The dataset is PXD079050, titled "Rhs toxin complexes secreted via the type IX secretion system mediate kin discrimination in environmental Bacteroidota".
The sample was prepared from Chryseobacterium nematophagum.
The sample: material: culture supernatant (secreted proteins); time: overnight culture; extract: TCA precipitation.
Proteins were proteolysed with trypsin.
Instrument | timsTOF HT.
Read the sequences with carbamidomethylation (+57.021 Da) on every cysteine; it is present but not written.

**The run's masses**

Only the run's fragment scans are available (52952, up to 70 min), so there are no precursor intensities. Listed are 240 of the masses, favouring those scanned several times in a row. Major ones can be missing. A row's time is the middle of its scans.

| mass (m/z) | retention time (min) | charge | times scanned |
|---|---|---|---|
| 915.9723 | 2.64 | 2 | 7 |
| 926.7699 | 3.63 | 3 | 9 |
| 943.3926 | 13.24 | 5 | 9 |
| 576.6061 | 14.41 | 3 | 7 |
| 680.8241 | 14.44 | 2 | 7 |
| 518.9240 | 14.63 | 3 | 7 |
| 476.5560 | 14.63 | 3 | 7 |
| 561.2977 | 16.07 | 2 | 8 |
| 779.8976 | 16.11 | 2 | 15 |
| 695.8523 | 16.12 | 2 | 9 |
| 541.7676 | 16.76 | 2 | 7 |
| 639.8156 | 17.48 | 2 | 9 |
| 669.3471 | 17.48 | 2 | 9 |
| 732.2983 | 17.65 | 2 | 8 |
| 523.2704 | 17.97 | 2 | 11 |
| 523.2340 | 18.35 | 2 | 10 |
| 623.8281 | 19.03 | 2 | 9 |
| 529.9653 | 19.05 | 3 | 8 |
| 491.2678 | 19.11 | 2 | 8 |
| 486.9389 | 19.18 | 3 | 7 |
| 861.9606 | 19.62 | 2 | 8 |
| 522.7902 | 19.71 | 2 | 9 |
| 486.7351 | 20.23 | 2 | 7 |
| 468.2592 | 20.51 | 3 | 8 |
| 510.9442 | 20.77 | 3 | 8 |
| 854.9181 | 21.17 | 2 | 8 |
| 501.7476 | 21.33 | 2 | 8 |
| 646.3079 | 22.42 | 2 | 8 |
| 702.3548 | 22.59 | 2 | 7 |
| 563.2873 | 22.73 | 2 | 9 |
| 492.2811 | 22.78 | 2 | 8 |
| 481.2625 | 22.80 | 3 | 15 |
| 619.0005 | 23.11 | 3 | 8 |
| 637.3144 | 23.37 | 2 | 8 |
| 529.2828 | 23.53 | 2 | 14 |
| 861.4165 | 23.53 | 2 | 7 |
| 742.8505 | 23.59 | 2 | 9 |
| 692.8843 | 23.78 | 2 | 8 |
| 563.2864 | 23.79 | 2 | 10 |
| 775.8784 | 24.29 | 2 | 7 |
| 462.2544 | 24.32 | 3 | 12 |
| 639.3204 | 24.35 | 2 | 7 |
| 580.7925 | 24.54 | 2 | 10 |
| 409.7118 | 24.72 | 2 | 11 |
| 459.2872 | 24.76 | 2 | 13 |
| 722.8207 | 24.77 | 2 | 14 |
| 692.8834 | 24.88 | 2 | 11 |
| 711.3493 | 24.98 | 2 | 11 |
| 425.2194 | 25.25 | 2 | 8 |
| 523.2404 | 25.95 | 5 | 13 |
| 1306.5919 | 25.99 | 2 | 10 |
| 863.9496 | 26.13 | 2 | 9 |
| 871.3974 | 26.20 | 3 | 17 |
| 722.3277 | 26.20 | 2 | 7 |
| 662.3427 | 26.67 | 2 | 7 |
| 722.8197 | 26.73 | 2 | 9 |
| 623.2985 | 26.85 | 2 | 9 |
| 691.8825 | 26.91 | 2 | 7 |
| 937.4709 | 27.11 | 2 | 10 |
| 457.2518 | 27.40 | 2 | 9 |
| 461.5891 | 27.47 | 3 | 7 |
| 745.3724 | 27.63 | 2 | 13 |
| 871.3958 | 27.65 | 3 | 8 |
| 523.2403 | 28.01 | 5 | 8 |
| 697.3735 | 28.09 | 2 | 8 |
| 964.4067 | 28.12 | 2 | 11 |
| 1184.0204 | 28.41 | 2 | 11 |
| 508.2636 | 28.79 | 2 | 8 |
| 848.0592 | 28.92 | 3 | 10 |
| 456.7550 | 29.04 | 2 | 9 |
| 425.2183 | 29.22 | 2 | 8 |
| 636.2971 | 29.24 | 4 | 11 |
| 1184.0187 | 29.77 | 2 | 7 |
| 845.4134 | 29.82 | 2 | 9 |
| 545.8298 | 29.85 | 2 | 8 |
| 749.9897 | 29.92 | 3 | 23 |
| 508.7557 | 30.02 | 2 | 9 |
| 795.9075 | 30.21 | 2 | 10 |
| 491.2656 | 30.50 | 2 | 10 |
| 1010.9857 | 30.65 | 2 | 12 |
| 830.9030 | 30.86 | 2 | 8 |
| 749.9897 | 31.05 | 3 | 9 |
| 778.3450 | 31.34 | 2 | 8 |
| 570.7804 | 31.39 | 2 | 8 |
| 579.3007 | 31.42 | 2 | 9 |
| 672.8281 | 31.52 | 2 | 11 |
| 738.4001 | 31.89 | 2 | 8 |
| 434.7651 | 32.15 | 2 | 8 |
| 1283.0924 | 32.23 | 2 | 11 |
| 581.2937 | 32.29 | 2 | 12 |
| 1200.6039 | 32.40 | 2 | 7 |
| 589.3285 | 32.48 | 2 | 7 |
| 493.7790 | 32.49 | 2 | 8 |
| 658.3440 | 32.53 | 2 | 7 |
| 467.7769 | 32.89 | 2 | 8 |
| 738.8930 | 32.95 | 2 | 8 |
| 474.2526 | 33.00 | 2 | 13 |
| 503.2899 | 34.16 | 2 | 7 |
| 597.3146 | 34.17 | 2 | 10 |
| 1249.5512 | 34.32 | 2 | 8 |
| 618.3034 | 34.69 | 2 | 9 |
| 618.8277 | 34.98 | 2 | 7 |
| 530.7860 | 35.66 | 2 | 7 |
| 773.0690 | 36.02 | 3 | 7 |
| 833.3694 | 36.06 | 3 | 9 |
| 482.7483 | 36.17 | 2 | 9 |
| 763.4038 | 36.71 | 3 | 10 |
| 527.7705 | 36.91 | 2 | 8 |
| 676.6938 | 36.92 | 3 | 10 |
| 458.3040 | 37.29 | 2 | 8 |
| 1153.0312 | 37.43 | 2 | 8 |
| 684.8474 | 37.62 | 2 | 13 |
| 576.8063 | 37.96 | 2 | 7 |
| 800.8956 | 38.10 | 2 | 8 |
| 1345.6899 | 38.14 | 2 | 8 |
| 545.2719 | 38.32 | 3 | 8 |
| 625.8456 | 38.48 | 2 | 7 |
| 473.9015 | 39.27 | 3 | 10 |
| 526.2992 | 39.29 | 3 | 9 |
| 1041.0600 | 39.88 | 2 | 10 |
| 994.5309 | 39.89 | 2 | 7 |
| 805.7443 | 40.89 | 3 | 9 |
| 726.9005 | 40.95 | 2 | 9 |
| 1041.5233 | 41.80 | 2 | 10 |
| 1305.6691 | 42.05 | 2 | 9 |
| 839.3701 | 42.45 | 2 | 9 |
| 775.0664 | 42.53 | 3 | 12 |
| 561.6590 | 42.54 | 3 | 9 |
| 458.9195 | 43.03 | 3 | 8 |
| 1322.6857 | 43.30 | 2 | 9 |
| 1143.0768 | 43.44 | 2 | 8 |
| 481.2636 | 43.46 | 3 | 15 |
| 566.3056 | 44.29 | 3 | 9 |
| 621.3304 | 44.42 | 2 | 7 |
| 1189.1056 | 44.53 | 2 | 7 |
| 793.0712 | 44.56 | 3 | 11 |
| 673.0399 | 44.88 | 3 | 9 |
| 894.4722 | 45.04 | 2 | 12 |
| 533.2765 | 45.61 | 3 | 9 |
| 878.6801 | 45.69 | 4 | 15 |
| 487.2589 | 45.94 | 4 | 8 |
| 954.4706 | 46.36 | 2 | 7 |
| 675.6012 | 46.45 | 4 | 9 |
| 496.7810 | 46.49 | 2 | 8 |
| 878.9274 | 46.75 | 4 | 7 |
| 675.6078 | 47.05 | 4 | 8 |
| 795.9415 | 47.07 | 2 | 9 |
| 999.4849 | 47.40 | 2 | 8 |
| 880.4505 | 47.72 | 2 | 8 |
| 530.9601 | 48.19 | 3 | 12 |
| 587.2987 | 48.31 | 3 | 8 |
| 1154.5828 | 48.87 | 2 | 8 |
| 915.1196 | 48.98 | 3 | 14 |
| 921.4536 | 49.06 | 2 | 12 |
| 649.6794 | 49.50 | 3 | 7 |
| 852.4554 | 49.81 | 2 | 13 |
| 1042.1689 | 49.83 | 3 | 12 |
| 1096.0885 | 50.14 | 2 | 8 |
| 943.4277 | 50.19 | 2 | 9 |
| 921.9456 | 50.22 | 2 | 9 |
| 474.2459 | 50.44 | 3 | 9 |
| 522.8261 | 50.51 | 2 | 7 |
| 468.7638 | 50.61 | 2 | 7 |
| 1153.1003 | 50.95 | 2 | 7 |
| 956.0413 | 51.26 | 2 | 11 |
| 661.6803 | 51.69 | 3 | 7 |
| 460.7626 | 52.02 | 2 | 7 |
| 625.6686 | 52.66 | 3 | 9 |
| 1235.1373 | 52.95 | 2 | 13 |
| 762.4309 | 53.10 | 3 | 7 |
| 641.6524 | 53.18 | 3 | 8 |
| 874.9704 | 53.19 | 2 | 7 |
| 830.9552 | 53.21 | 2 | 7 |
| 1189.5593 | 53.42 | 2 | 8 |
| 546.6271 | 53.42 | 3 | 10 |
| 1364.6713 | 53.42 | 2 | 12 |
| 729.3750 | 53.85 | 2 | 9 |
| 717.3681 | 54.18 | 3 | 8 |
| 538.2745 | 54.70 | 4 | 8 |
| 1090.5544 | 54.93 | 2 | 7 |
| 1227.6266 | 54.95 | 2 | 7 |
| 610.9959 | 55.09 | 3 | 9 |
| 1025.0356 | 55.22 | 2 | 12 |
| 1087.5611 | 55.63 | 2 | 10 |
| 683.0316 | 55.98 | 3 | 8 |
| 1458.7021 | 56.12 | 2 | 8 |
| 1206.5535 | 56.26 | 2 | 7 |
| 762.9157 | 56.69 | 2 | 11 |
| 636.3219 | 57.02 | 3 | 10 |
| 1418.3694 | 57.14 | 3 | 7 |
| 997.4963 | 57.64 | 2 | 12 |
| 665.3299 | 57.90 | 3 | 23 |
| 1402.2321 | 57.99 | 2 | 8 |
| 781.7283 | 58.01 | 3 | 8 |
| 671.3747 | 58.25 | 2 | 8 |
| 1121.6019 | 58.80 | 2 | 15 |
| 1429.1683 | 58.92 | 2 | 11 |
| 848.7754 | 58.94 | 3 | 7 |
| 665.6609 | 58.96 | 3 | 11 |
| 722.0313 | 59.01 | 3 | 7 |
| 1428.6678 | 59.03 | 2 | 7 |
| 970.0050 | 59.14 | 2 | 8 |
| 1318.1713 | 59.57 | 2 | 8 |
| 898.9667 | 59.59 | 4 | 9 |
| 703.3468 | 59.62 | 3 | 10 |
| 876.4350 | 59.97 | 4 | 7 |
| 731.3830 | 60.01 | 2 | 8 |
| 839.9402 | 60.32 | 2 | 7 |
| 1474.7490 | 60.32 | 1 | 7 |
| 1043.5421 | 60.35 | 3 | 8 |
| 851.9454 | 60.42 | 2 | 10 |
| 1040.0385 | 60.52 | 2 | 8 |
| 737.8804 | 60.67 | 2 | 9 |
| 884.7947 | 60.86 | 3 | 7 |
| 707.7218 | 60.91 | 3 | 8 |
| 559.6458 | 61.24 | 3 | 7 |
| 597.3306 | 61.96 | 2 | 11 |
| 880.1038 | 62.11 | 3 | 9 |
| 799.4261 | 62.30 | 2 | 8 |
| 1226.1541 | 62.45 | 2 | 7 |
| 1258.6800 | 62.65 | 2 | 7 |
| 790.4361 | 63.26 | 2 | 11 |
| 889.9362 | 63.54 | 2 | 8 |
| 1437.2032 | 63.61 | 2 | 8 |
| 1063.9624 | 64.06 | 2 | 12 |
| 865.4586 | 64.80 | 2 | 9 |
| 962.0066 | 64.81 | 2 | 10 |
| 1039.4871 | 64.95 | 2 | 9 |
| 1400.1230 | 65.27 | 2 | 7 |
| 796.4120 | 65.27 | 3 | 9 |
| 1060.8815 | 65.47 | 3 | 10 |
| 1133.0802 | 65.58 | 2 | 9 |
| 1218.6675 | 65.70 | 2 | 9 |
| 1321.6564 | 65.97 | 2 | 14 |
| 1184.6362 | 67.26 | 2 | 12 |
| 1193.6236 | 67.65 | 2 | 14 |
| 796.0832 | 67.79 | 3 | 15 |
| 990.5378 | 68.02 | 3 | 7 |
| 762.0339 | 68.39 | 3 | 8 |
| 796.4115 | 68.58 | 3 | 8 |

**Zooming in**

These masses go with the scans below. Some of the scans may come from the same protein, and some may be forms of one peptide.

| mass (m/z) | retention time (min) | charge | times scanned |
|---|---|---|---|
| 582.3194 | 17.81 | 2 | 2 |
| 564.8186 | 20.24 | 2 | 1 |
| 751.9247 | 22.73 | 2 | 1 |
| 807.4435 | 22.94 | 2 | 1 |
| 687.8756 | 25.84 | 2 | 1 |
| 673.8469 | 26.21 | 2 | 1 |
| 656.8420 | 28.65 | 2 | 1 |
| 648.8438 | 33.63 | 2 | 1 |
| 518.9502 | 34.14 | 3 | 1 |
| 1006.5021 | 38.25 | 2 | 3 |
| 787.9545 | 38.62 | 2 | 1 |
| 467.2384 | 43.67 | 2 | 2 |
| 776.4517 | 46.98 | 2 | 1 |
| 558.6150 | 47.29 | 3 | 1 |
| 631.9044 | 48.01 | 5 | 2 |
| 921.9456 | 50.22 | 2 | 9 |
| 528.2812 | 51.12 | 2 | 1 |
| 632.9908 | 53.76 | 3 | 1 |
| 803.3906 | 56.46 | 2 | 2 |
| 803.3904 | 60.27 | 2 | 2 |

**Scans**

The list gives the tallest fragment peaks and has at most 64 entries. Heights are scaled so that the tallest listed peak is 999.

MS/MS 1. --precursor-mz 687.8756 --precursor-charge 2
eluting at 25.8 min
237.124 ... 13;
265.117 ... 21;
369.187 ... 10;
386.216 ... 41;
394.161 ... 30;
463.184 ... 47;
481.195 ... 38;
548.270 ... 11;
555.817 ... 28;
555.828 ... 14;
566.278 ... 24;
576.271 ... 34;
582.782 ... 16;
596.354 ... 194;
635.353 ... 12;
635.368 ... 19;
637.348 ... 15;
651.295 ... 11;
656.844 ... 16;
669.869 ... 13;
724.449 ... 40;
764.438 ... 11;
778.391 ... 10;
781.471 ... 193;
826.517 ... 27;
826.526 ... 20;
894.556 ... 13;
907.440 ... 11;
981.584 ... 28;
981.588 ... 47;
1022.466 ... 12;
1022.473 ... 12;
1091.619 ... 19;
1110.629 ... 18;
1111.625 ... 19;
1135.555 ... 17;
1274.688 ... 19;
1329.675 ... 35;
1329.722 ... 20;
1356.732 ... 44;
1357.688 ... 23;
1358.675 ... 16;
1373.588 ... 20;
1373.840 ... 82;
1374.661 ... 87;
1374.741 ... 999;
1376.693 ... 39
Possible identities:
#1 TYESIGKPLPNR, almost certain
Identified fragments:
a2+: 237.124
b2+: 265.117
y3-NH3+: 369.187
y3+: 386.216
b3+: 394.161
b4-H2O+: 463.184
b4+: 481.195
y10++: 555.817
b5-H2O+: 576.271
y5+: 596.354
y11++: 637.348
b6+: 651.295
y6+: 724.449
y7-NH3+: 764.438
y7+: 781.471
y8+: 894.556
y9+: 981.584
y10+: 1110.629
y10+ isotope: 1111.625
p+: 1374.741

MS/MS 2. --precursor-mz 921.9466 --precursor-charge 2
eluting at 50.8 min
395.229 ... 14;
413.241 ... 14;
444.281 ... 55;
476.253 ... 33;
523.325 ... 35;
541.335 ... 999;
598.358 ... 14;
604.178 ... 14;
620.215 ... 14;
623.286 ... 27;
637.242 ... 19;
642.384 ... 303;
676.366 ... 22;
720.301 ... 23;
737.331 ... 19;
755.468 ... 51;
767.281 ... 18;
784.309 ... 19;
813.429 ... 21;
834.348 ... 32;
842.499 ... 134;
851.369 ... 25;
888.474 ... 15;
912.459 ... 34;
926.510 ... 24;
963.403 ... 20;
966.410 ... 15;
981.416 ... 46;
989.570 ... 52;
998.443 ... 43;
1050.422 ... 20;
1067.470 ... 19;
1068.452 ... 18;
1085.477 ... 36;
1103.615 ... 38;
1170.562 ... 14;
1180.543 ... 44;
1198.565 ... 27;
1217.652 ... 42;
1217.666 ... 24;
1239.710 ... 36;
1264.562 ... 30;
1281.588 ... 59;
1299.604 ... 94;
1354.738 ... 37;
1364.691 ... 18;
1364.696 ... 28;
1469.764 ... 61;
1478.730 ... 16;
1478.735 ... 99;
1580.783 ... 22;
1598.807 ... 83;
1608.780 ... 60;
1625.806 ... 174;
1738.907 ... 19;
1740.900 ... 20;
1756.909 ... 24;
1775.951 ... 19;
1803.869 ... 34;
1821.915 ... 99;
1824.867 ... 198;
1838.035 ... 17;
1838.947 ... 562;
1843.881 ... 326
Possible identities:
#1 EDYTQFPMIKPTMNK, about even
Identified fragments:
b5-NH3+: 620.215
b5+: 637.242
b6-NH3+: 767.281
b6+: 784.309
y13-H2O+: 1580.783
y13+: 1598.807
Likely co-fragmented peptide: TLFNM[Oxidation]NNFSITPPLSK (2+), giving y4+ 444.281, b4+ 476.253, y5+ 541.335, b5+ 623.286, y6+ 642.384, b6+ 737.331, y7+ 755.468, y8+ 842.499, b7+ 851.369, y9+ 989.570, b8+ 998.443, b9+ 1085.477, y10+ 1103.615, y11+ 1217.652, b11+ 1299.604, y12+ 1364.691, y13+ 1478.730, y14+ 1625.806

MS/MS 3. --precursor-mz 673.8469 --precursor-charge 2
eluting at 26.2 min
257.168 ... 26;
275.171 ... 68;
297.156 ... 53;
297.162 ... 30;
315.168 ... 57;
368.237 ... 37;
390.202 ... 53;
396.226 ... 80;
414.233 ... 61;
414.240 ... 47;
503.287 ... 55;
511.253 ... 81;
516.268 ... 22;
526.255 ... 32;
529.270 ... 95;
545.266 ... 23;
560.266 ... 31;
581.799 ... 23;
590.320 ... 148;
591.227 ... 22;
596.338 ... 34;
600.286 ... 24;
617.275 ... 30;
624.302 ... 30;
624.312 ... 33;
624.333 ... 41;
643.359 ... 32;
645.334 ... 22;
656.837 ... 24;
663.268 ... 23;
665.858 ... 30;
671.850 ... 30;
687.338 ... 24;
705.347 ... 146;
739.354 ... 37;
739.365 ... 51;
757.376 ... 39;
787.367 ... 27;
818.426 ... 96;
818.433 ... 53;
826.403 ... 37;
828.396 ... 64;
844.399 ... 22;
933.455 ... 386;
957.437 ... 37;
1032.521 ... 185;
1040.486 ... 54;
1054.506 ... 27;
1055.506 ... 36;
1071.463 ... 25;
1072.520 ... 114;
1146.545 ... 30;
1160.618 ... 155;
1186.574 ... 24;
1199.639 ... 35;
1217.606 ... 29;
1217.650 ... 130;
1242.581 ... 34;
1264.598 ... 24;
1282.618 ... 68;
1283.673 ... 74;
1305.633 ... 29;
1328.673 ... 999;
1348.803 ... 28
Possible identities:
#1 EGKVDIDSIDQK, almost certain
Identified fragments:
y2+: 275.171
b3-H2O+: 297.156
b3+: 315.168
y3+: 390.202
b4-H2O+: 396.226
b4+: 414.233
y4+: 503.287
b5-H2O+: 511.253
b5+: 529.270
y5+: 590.320
b6-H2O+: 624.333
y6-H2O+: 687.338
y6+: 705.347
b7-H2O+: 739.365
b7+: 757.376
y7+: 818.426
b8-H2O+: 826.403
b8+: 844.399
y8+: 933.455
y9+: 1032.521
b10-H2O+: 1054.506
b10-NH3+: 1055.506
b10+: 1072.520
y10+: 1160.618
y11-H2O+: 1199.639
y11+: 1217.650

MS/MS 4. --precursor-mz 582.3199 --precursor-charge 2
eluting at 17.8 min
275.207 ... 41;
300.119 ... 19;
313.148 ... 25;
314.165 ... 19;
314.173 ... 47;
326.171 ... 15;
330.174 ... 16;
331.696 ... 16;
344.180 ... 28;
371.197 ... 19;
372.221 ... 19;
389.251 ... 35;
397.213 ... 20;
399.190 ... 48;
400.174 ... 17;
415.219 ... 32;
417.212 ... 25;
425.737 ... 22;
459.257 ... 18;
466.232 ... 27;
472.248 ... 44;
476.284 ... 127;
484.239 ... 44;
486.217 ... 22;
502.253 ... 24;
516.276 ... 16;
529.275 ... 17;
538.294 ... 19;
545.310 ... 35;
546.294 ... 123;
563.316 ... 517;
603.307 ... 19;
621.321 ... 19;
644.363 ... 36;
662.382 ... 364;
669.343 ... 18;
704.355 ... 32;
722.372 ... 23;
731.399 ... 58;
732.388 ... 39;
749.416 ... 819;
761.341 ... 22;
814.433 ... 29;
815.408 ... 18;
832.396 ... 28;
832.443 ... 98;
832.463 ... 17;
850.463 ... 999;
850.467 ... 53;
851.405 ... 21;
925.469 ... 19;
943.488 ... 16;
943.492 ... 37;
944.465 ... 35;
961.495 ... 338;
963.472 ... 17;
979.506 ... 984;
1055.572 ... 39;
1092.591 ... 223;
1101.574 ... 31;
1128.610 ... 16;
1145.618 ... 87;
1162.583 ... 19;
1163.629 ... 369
Possible identities:
#1 ALETSVSSNKK, almost certain
Identified fragments:
y2+: 275.207
b3+: 314.173
LET-H2O internal: 326.171
y6++: 331.696
LET internal: 344.180
y3-NH3+: 372.221
y3+: 389.251
b4-H2O+: 397.213
b4+: 415.219
SSNK internal: 417.212
y8++: 425.737
y4-NH3+: 459.257
y4+: 476.284
b5-H2O+: 484.239
b5+: 502.253
y5-H2O+: 545.310
y5-NH3+: 546.294
y5+: 563.316
y6+: 662.382
y7-H2O+: 731.399
y7-NH3+: 732.388
y7+: 749.416
y8+: 850.463
y9-H2O+: 961.495
y9+: 979.506
y10+: 1092.591
p+: 1163.629

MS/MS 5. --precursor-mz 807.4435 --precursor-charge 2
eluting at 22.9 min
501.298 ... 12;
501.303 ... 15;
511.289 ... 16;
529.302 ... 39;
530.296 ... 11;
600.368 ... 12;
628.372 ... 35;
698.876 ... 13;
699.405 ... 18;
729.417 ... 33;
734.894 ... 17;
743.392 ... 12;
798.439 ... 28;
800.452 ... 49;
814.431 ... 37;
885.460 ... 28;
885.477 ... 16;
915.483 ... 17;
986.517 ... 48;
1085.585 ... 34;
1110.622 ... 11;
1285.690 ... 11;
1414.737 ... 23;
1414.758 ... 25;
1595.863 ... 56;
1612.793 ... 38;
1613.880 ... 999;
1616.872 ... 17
Possible identities:
#1 KAETVVADAPKVEEK, almost certain
Identified fragments:
a5+: 501.303
b5-H2O+: 511.289
b5+: 529.302
a6+: 600.368
b6+: 628.372
y13-H2O++: 698.876
b7+: 699.405
y6+: 729.417
y14-NH3++: 734.894
y14++: 743.392
p-H2O++: 798.439
y7+: 800.452
b8+: 814.431
b9+: 885.460
y8+: 915.483
y9+: 986.517
y10+: 1085.585
b11+: 1110.622
y12+: 1285.690
y13+: 1414.737
p+: 1613.880

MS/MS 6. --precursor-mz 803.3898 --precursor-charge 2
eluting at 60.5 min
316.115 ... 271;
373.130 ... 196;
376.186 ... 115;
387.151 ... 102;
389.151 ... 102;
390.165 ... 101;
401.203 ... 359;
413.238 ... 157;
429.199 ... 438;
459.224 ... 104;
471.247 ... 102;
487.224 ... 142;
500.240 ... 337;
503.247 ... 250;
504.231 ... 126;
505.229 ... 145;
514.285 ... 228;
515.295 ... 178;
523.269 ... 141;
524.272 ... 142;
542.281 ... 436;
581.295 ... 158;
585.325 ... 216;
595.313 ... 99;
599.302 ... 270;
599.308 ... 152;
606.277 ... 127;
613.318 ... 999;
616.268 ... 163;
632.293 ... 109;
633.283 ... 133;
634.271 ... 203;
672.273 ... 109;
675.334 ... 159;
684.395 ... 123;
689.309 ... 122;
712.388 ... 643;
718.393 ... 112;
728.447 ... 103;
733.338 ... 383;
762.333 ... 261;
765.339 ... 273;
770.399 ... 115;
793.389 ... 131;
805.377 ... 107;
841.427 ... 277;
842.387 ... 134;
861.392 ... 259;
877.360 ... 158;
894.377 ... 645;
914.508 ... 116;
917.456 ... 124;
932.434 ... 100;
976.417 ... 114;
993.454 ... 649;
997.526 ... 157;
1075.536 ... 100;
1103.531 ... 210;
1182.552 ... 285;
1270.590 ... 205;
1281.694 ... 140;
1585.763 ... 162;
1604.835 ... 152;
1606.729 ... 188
Possible identities:
#1 AVLEAEVQ[Deamidated]MCGELR, about even
Identified fragments:
b4+: 413.238
EAEV internal: 429.199
a6+: 585.325
b6-H2O+: 595.313
b6+: 613.318
a7+: 684.395
b7+: 712.388
y6+: 765.339
b8+: 841.427
y7-NH3+: 877.360
y7+: 894.377
y8-NH3+: 976.417
y8+: 993.454

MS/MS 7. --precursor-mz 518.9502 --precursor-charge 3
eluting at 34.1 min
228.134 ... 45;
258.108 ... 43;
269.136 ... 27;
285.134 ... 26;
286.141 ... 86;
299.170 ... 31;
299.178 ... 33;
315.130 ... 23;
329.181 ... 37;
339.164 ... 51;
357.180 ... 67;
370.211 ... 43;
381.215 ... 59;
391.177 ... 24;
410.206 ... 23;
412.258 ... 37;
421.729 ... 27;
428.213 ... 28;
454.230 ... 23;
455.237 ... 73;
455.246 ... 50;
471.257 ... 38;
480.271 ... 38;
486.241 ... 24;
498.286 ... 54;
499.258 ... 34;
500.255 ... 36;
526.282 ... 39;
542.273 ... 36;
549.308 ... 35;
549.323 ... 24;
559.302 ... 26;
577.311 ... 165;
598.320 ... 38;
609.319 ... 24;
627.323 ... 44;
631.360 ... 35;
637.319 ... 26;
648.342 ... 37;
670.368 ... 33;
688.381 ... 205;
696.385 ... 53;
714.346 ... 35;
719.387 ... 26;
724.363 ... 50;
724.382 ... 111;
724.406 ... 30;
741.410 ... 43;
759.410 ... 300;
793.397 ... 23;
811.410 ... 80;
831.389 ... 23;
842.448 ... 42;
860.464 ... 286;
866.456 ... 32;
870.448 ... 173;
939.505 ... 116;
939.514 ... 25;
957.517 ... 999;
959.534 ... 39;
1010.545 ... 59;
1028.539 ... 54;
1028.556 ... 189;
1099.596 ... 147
Possible identities:
#1 VEGAVAAPTAGLHFSK, almost certain
Identified fragments:
GAV internal: 228.134
EGA internal: 258.108
HF internal: 285.134
b3+: 286.141
GAVA internal: 299.170
a4+: 329.181
b4+: 357.180
y3+: 381.215
y8-H2O++: 421.729
PTAGLH internal: 577.311
b7+: 598.320
y5+: 631.360
y6-H2O+: 670.368
y6+: 688.381
y15-H2O++: 719.387
y7-H2O+: 741.410
y8-H2O+: 842.448
y8+: 860.464
y9-H2O+: 939.505
y9+: 957.517
y10-H2O+: 1010.545
y10+: 1028.556
y11+: 1099.596

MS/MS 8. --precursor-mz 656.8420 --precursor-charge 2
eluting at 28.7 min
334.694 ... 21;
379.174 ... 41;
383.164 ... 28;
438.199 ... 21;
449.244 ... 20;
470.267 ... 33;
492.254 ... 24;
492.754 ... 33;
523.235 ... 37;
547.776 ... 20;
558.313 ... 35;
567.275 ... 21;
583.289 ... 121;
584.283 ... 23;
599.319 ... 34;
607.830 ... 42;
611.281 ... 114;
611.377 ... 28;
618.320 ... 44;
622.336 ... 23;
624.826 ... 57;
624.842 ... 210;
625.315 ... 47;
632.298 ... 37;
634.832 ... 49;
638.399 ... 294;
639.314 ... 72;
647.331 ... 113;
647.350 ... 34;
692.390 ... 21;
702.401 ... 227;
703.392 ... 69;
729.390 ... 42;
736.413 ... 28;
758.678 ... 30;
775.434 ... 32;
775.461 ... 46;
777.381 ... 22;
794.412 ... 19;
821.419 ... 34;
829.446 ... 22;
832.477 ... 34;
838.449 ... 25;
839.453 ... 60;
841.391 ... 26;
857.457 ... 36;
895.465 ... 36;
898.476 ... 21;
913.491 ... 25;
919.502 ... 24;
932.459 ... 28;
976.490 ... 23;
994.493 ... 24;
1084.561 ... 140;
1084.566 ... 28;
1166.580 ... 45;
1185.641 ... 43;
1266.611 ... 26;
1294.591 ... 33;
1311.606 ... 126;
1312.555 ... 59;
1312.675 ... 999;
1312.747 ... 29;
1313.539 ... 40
Possible identities:
#1 DLTSGHPIIM[Oxidation]GR, almost certain
Identified fragments:
y3+: 379.174
y4+: 492.254
y11++: 599.319
b6+: 611.281
p-CH4SO++: 624.842
y6-CH4SO+: 638.399
y6+: 702.401
y7-CH4SO+: 775.461
b8+: 821.419
y8-CH4SO+: 832.477
y7+: 839.453
y10+: 1084.561
p+: 1312.675

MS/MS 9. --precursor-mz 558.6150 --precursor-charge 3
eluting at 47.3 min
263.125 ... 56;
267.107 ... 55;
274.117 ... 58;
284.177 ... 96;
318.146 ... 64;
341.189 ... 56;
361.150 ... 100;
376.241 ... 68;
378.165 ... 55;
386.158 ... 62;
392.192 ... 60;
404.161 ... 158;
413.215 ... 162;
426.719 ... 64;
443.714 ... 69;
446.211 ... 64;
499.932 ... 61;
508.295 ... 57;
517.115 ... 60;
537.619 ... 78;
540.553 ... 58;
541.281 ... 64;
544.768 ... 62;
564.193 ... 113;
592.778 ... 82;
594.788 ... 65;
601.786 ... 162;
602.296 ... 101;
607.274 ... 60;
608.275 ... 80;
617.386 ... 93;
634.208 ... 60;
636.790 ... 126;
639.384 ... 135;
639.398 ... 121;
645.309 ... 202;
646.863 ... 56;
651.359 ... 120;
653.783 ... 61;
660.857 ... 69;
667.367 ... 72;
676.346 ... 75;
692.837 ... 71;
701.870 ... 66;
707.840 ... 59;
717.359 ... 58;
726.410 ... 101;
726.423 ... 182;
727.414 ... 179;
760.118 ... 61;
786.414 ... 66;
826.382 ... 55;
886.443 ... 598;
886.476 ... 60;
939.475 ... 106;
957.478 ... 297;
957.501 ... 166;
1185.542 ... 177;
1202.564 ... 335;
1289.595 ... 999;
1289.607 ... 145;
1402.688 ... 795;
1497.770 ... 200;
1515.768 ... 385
Possible identities:
#1 SALLSNMACSLIEHK, almost certain
Identified fragments:
EH internal: 267.107
y2+: 284.177
SNMA internal: 404.161
y3+: 413.215
LSNM internal: 446.211
y4-H2O+: 508.295
y9++: 544.768
y10-H2O++: 592.778
y10++: 601.786
y11-NH3++: 636.790
y5+: 639.384
y11++: 645.309
y12-H2O++: 692.837
b7+: 717.359
y6+: 726.410
y7+: 886.443
y8-H2O+: 939.475
y8+: 957.478
y10-NH3+: 1185.542
y10+: 1202.564
y11+: 1289.595
y12+: 1402.688
y13-H2O+: 1497.770
y13+: 1515.768

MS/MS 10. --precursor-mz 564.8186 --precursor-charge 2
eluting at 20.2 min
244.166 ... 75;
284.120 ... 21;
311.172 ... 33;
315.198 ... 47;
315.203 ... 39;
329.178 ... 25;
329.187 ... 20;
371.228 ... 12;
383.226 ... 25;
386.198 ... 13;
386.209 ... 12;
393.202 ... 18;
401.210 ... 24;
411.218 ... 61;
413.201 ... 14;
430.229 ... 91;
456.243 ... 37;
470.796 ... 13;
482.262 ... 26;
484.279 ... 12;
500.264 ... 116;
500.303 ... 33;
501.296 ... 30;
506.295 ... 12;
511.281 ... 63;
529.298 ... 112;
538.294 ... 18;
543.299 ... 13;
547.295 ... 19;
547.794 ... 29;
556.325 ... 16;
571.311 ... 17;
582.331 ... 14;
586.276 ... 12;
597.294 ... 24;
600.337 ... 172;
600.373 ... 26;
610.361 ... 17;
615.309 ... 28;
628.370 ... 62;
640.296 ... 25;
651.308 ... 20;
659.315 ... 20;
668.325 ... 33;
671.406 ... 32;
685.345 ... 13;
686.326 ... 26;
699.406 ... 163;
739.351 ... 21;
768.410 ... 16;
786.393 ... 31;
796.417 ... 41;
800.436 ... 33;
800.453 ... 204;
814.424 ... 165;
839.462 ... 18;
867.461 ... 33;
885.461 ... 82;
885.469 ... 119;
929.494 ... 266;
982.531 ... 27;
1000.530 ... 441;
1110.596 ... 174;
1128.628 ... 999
Compared with scan 5, this peptide measures about 485.25 Da lighter. Shared peaks include scan 5's b5+, b6+, b7+, b8+ and b9+. Moved by the same mass: scan 5's y6+ to 244.166 (y2+ here), y7+ to 315.203 (y3+ here), y10+ to 600.337 (y6+ here), y12+ to 800.453 (y8+ here), y13+ to 929.494 (y9+ here).
Possible identities:
#1 KAETVVADAPK, almost certain
Identified fragments:
y2+: 244.166
b3-H2O+: 311.172
y3+: 315.203
b3+: 329.178
TVVA internal: 371.228
b4-NH3+: 413.201
b4+: 430.229
y9-H2O++: 456.243
b5-H2O+: 511.281
b5+: 529.298
y6-H2O+: 582.331
y6+: 600.337
a6+: 600.373
b6-H2O+: 610.361
b6+: 628.370
a7+: 671.406
b7+: 699.406
b8-H2O+: 796.417
y8+: 800.453
b8+: 814.424
b9-H2O+: 867.461
b9+: 885.469
y9+: 929.494
b10+: 982.531
y10+: 1000.530
p+: 1128.628

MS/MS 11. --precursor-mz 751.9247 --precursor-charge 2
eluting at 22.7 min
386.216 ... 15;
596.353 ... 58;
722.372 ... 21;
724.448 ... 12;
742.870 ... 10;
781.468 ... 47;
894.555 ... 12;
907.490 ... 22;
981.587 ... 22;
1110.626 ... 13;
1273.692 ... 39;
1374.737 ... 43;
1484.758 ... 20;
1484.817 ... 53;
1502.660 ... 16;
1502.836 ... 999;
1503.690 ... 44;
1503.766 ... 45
Against scan 1, this peptide measures about 128.10 Da heavier. Recurring here: that scan's y3+, y5+, y6+, y7+, y8+, y9+ and y10+.
Possible identities:
#1 KTYESIGKPLPNR, almost certain
Identified fragments:
y3+: 386.216
y5+: 596.353
b6+: 722.372
y6+: 724.448
y7+: 781.468
y8+: 894.555
b8+: 907.490
y9+: 981.587
y10+: 1110.626
y11+: 1273.692
y12+: 1374.737
p+: 1502.836

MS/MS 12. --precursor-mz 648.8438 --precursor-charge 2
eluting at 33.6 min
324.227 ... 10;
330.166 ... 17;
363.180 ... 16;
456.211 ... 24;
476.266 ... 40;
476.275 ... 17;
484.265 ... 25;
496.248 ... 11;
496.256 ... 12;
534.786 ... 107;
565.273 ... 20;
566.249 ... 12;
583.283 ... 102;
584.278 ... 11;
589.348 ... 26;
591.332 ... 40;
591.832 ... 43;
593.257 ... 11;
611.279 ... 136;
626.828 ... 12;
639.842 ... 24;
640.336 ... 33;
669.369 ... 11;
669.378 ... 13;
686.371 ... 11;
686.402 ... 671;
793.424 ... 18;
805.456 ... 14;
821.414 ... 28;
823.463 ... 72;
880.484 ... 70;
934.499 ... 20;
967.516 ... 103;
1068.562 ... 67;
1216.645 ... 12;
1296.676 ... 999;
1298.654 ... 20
Compared with scan 8, the neutral mass is about 16.00 Da lighter. Recurring here: that scan's b6+ and b8+. Shifted by that mass: scan 8's y3+ to 363.180, y4+ to 476.266, y6+ to 686.402, y7+ to 823.463, y10+ to 1068.562.
Possible identities:
#1 DLTSGHPIIMGR, almost certain
Identified fragments:
PII internal: 324.227
b3+: 330.166
y3+: 363.180
b5-H2O+: 456.211
y4+: 476.266
y9++: 484.265
y10++: 534.786
a6+: 583.283
y5+: 589.348
y11++: 591.332
y11++ isotope: 591.832
b6+: 611.279
p-H2O++: 639.842
y6-NH3+: 669.378
y6+: 686.402
a8+: 793.424
b8+: 821.414
y7+: 823.463
y8+: 880.484
b9+: 934.499
y9+: 967.516
y10+: 1068.562
p+: 1296.676

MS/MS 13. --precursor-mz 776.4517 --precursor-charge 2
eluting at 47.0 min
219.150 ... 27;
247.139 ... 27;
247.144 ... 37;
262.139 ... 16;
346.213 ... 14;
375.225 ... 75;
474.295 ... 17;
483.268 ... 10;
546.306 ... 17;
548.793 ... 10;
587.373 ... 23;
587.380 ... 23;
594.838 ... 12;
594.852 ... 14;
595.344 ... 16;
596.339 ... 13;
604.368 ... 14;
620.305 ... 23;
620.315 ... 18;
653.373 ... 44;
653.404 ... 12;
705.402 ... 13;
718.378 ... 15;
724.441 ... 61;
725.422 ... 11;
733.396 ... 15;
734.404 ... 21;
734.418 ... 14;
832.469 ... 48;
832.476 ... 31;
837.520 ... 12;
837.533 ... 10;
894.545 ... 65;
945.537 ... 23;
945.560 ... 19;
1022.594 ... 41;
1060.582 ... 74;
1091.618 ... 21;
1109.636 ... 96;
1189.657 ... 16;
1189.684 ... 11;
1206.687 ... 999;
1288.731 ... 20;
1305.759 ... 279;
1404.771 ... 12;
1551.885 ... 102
Possible identities:
#1 FVVPSQGIHLVLDK, almost certain
Identified fragments:
a2+: 219.150
b2+: 247.144
y2+: 262.139
b3+: 346.213
y3+: 375.225
y4+: 474.295
b9++: 483.268
y5+: 587.373
y11-H2O++: 594.838
y11-H2O++ isotope: 595.344
PSQGIH internal: 620.315
y12++: 653.373
y6+: 724.441
y7+: 837.520
y8+: 894.545
y9+: 1022.594
b10-H2O+: 1060.582
y10-H2O+: 1091.618
y10+: 1109.636
y11-NH3+: 1189.657
y11+: 1206.687
y12-NH3+: 1288.731
y12+: 1305.759
p+: 1551.885

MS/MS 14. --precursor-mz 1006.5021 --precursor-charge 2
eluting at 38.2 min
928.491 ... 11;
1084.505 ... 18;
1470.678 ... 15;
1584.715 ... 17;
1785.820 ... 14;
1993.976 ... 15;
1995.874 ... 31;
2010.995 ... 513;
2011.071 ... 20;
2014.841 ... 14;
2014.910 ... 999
Possible identities:
#1 LISEDKEIPFYGDGTTAR, about even
Identified fragments:
b8+: 928.491
y10+: 1084.505
y16+: 1785.820

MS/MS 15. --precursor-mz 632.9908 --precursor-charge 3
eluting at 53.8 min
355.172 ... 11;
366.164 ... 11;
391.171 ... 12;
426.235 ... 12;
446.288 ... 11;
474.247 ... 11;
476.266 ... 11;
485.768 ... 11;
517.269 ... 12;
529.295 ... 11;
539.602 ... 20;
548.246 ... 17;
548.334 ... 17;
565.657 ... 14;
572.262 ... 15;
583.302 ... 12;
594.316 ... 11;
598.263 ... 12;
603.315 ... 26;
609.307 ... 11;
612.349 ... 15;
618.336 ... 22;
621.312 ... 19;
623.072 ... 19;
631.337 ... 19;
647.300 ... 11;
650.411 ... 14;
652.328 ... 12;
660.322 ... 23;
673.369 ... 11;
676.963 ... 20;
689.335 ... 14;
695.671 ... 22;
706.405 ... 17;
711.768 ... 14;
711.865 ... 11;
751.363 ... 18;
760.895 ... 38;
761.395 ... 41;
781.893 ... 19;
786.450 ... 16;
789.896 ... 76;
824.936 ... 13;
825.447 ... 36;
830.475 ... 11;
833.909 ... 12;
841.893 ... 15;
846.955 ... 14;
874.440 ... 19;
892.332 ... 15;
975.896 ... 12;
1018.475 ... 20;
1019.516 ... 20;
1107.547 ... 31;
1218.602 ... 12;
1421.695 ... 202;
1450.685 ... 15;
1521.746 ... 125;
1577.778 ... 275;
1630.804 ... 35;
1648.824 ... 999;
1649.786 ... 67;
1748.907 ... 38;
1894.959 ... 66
Possible identities: no peptide assigned
Part of the spectrum fits: FVAGVTDVSKEMGGIQEK (3+), giving y6+ 631.337, y9+ 1019.516, y13+ 1421.695, y15+ 1577.778, y16+ 1648.824

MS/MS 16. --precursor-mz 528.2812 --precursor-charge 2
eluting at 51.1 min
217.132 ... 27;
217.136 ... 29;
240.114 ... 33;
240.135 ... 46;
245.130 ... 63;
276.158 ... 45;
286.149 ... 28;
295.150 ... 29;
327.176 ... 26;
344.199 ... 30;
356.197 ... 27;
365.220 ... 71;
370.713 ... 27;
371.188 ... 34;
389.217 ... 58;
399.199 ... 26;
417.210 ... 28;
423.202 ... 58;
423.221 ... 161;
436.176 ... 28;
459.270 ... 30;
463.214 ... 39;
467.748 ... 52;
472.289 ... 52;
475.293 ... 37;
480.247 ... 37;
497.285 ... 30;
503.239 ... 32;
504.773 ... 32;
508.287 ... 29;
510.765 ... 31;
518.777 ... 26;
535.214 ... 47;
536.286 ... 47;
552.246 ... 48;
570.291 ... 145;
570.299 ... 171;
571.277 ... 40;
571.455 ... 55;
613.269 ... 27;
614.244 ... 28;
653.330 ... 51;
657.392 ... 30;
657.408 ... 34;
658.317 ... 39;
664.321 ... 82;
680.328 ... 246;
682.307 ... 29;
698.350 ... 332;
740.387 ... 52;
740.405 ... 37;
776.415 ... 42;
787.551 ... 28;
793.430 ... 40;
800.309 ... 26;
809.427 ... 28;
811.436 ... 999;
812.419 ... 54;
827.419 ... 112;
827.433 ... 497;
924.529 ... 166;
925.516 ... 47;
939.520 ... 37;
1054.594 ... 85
Possible identities:
#1 MILQFFEK, almost certain
Identified fragments:
a2+: 217.136
b2+: 245.130
y2+: 276.158
LQF internal: 389.217
QFF internal: 423.202
y3+: 423.221
LQFF internal: 536.286
QFFE internal: 552.246
y4+: 570.291
y5-H2O+: 680.328
y5+: 698.350
y6-H2O+: 793.430
y6+: 811.436
y7+: 924.529

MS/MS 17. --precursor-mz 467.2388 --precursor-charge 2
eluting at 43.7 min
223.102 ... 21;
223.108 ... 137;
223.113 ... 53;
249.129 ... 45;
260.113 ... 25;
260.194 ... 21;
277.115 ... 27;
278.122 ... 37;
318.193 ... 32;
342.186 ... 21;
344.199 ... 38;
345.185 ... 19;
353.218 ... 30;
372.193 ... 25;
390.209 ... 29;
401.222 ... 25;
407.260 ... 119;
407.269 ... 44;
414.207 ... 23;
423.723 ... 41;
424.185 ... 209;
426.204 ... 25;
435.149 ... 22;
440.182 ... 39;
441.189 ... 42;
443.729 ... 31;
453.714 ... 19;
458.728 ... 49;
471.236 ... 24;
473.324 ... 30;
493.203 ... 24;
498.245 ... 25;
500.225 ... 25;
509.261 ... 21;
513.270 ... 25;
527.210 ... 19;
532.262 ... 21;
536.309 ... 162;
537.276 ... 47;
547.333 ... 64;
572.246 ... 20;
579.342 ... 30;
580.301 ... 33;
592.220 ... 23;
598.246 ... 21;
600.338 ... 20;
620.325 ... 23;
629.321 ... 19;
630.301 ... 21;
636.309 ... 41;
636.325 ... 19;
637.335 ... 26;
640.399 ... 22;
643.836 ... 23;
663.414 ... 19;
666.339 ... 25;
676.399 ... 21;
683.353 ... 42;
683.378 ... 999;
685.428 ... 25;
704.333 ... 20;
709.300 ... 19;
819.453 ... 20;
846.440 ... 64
Possible identities:
#1 SYFEFIK, highly likely
Identified fragments:
a2+: 223.108
y2+: 260.194
y5++: 342.186
y3+: 407.269
y6++: 423.723
FEF internal: 424.185
YFE internal: 440.182
p-NH3++: 458.728
b4+: 527.210
y4+: 536.309
y5-NH3+: 666.339
y5+: 683.378
y6+: 846.440

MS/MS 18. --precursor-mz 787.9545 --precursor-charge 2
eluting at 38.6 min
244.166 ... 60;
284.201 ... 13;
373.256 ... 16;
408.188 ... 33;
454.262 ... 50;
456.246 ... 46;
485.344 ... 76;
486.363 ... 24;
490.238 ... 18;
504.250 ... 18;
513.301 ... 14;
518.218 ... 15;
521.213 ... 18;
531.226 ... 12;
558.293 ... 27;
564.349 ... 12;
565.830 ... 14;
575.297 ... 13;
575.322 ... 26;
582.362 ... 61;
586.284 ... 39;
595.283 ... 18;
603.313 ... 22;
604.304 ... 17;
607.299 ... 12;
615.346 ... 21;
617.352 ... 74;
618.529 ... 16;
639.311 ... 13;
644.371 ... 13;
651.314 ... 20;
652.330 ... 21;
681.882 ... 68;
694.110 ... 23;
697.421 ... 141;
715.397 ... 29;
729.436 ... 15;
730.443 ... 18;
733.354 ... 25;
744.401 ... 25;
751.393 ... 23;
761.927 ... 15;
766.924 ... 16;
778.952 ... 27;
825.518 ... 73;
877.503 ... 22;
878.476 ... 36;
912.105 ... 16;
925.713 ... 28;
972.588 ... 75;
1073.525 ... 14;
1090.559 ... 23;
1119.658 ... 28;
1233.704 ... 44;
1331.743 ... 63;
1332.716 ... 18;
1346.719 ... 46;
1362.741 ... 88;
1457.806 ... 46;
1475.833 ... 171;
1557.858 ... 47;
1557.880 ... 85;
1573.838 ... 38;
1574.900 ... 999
Possible identities:
#1 VLENFFKPDIKPK, almost certain
Identified fragments:
y2+: 244.166
b4+: 456.246
y4+: 485.344
a5+: 575.322
y5-H2O+: 582.362
b5-NH3+: 586.284
b5+: 603.313
y10++: 617.352
y11++: 681.882
y6+: 697.421
b6-NH3+: 733.354
p-H2O++: 778.952
y7+: 825.518
b7+: 878.476
y8+: 972.588
b9-NH3+: 1073.525
b9+: 1090.559
y9+: 1119.658
y10+: 1233.704
b11+: 1331.743
y11+: 1362.741
y12-H2O+: 1457.806
y12+: 1475.833
p+: 1574.900

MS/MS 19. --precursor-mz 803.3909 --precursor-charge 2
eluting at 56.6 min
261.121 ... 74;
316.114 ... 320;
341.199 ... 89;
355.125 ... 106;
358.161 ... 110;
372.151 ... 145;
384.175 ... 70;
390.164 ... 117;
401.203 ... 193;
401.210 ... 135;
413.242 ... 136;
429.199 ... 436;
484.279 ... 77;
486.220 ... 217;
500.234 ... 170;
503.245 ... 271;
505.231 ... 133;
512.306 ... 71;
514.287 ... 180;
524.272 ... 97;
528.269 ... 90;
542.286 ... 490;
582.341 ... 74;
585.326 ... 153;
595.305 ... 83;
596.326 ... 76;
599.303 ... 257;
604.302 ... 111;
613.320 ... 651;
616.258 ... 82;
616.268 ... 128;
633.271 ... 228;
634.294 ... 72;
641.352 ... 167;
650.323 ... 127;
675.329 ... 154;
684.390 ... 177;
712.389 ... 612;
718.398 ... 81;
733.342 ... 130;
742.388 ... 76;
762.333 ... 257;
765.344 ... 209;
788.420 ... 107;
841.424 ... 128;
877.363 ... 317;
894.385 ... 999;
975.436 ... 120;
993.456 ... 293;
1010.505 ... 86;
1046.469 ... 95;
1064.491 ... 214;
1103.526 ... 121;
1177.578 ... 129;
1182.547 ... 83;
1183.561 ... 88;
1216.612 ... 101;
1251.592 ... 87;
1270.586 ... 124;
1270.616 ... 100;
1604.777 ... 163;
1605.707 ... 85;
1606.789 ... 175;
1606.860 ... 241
Possible identities:
#1 AVLEAEVQ[Deamidated]MCGELR, more likely than not
Identified fragments:
EVQ[Deamidated] internal: 358.161
b4+: 413.242
EAEV internal: 429.199
b5+: 484.279
a6+: 585.326
b6-H2O+: 595.305
b6+: 613.320
y5+: 634.294
b7+: 712.389
y6+: 765.344
b8+: 841.424
y7-NH3+: 877.363
y7+: 894.385
y8-H2O+: 975.436
y8+: 993.456

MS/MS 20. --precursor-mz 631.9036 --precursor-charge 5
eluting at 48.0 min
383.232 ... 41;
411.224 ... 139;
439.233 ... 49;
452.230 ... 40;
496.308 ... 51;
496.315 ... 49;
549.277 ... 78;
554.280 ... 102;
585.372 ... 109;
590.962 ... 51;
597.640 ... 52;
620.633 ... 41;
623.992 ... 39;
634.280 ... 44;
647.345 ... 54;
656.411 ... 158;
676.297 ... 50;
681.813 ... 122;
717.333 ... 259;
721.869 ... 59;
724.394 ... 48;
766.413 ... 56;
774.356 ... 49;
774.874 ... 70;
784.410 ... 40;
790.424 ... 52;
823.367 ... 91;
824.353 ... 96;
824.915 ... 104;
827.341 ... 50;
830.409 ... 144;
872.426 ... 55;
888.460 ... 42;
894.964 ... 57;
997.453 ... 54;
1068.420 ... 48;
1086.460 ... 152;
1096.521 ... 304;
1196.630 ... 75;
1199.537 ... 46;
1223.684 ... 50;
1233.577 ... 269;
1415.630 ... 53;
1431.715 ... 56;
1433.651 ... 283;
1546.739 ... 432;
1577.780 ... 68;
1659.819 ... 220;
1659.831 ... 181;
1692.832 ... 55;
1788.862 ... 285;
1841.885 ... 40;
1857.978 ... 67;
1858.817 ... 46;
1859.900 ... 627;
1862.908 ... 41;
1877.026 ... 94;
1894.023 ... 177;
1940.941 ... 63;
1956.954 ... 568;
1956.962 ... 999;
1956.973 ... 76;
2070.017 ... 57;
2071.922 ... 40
Possible identities:
#1 MKTSDFNFDLPAELLAEHPSEHRDEAR, highly likely
Identified fragments:
LPAE internal: 411.224
y16+++: 620.633
y11++: 681.813
y12++: 717.333
b7+: 824.353
y14++: 830.409
b9+: 1086.460
y9+: 1096.521
b10+: 1199.537
y10+: 1233.577
y12-H2O+: 1415.630
y12+: 1433.651
y13+: 1546.739
y14+: 1659.819
y15+: 1788.862
y16-H2O+: 1841.885
y16+: 1859.900
y17+: 1956.954
y18+: 2070.017

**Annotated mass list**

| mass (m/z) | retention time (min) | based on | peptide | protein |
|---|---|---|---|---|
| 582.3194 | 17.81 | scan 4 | ALETSVSSNKK | queA |
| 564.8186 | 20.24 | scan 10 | KAETVVADAPK | rplQ |
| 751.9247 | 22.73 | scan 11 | KTYESIGKPLPNR | Dihydrofolate reductase (A0A3M7TCQ6) |
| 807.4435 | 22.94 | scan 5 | KAETVVADAPKVEEK | rplQ |
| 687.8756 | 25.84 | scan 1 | TYESIGKPLPNR | Dihydrofolate reductase (A0A3M7TCQ6) |
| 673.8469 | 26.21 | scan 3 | EGKVDIDSIDQK | uppS |
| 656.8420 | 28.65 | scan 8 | DLTSGHPIIM[Oxidation]GR | Dihydrofolate reductase (A0A3M7TCQ6) |
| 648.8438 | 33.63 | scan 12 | DLTSGHPIIMGR | Dihydrofolate reductase (A0A3M7TCQ6) |
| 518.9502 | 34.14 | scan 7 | VEGAVAAPTAGLHFSK | queA |
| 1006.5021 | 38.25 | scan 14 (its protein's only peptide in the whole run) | LISEDKEIPFYGDGTTAR (uncertain) | NAD-dependent epimerase/dehydratase family protein (A0A3M7LG99), if the peptide is right (rests on one peptide) |
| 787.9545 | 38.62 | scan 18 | VLENFFKPDIKPK | menD |
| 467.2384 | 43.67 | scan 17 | SYFEFIK | menD |
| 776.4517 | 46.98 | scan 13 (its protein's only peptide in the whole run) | FVVPSQGIHLVLDK | Glycerol-3-phosphate dehydrogenase/oxidase (A0A3M7LF01) (rests on one peptide) |
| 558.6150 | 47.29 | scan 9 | SALLSNMACSLIEHK | rplQ |
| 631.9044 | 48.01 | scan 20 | MKTSDFNFDLPAELLAEHPSEHRDEAR | queA |
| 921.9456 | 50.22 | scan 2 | EDYTQFPMIKPTMNK (only a guess) | Tetratricopeptide repeat protein (A0A3M7TBH1), if the peptide is right |
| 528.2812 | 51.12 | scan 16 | MILQFFEK | WG repeat-containing protein (A0A3M7L704) |
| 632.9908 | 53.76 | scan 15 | no label | - |
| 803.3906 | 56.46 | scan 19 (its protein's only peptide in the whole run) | AVLEAEVQ[Deamidated]MCGELR (uncertain) | lacZ, if the peptide is right (rests on one peptide) |
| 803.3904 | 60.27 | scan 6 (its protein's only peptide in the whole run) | AVLEAEVQ[Deamidated]MCGELR (uncertain) | lacZ, if the peptide is right (rests on one peptide) |

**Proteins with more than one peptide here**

- Scans 1, 8, 11 and 12: 3 peptides of Dihydrofolate reductase (D1631_05045, A0A3M7TCQ6). These scans cover residues 33-57 of its 164 residues.
- Scans 4, 7 and 20: 3 peptides of S-adenosylmethionine:tRNA ribosyltransferase-isomerase (queA, A0A3M7LDS9). These scans cover residues 1-27, 179-194 and 267-277 of its 349 residues.
- Scans 5, 9 and 10: 3 peptides of Large ribosomal subunit protein bL17 (rplQ, A0A3M7TBT7). These scans cover residues 18-32 and 143-157 of its 172 residues.
- Scans 17 and 18: 2 peptides of 2-succinyl-5-enolpyruvyl-6-hydroxy-3-cyclohexene-1-carboxylate synthase (menD, A0A3M7TC52). These scans cover residues 521-533 and 550-556 of its 558 residues.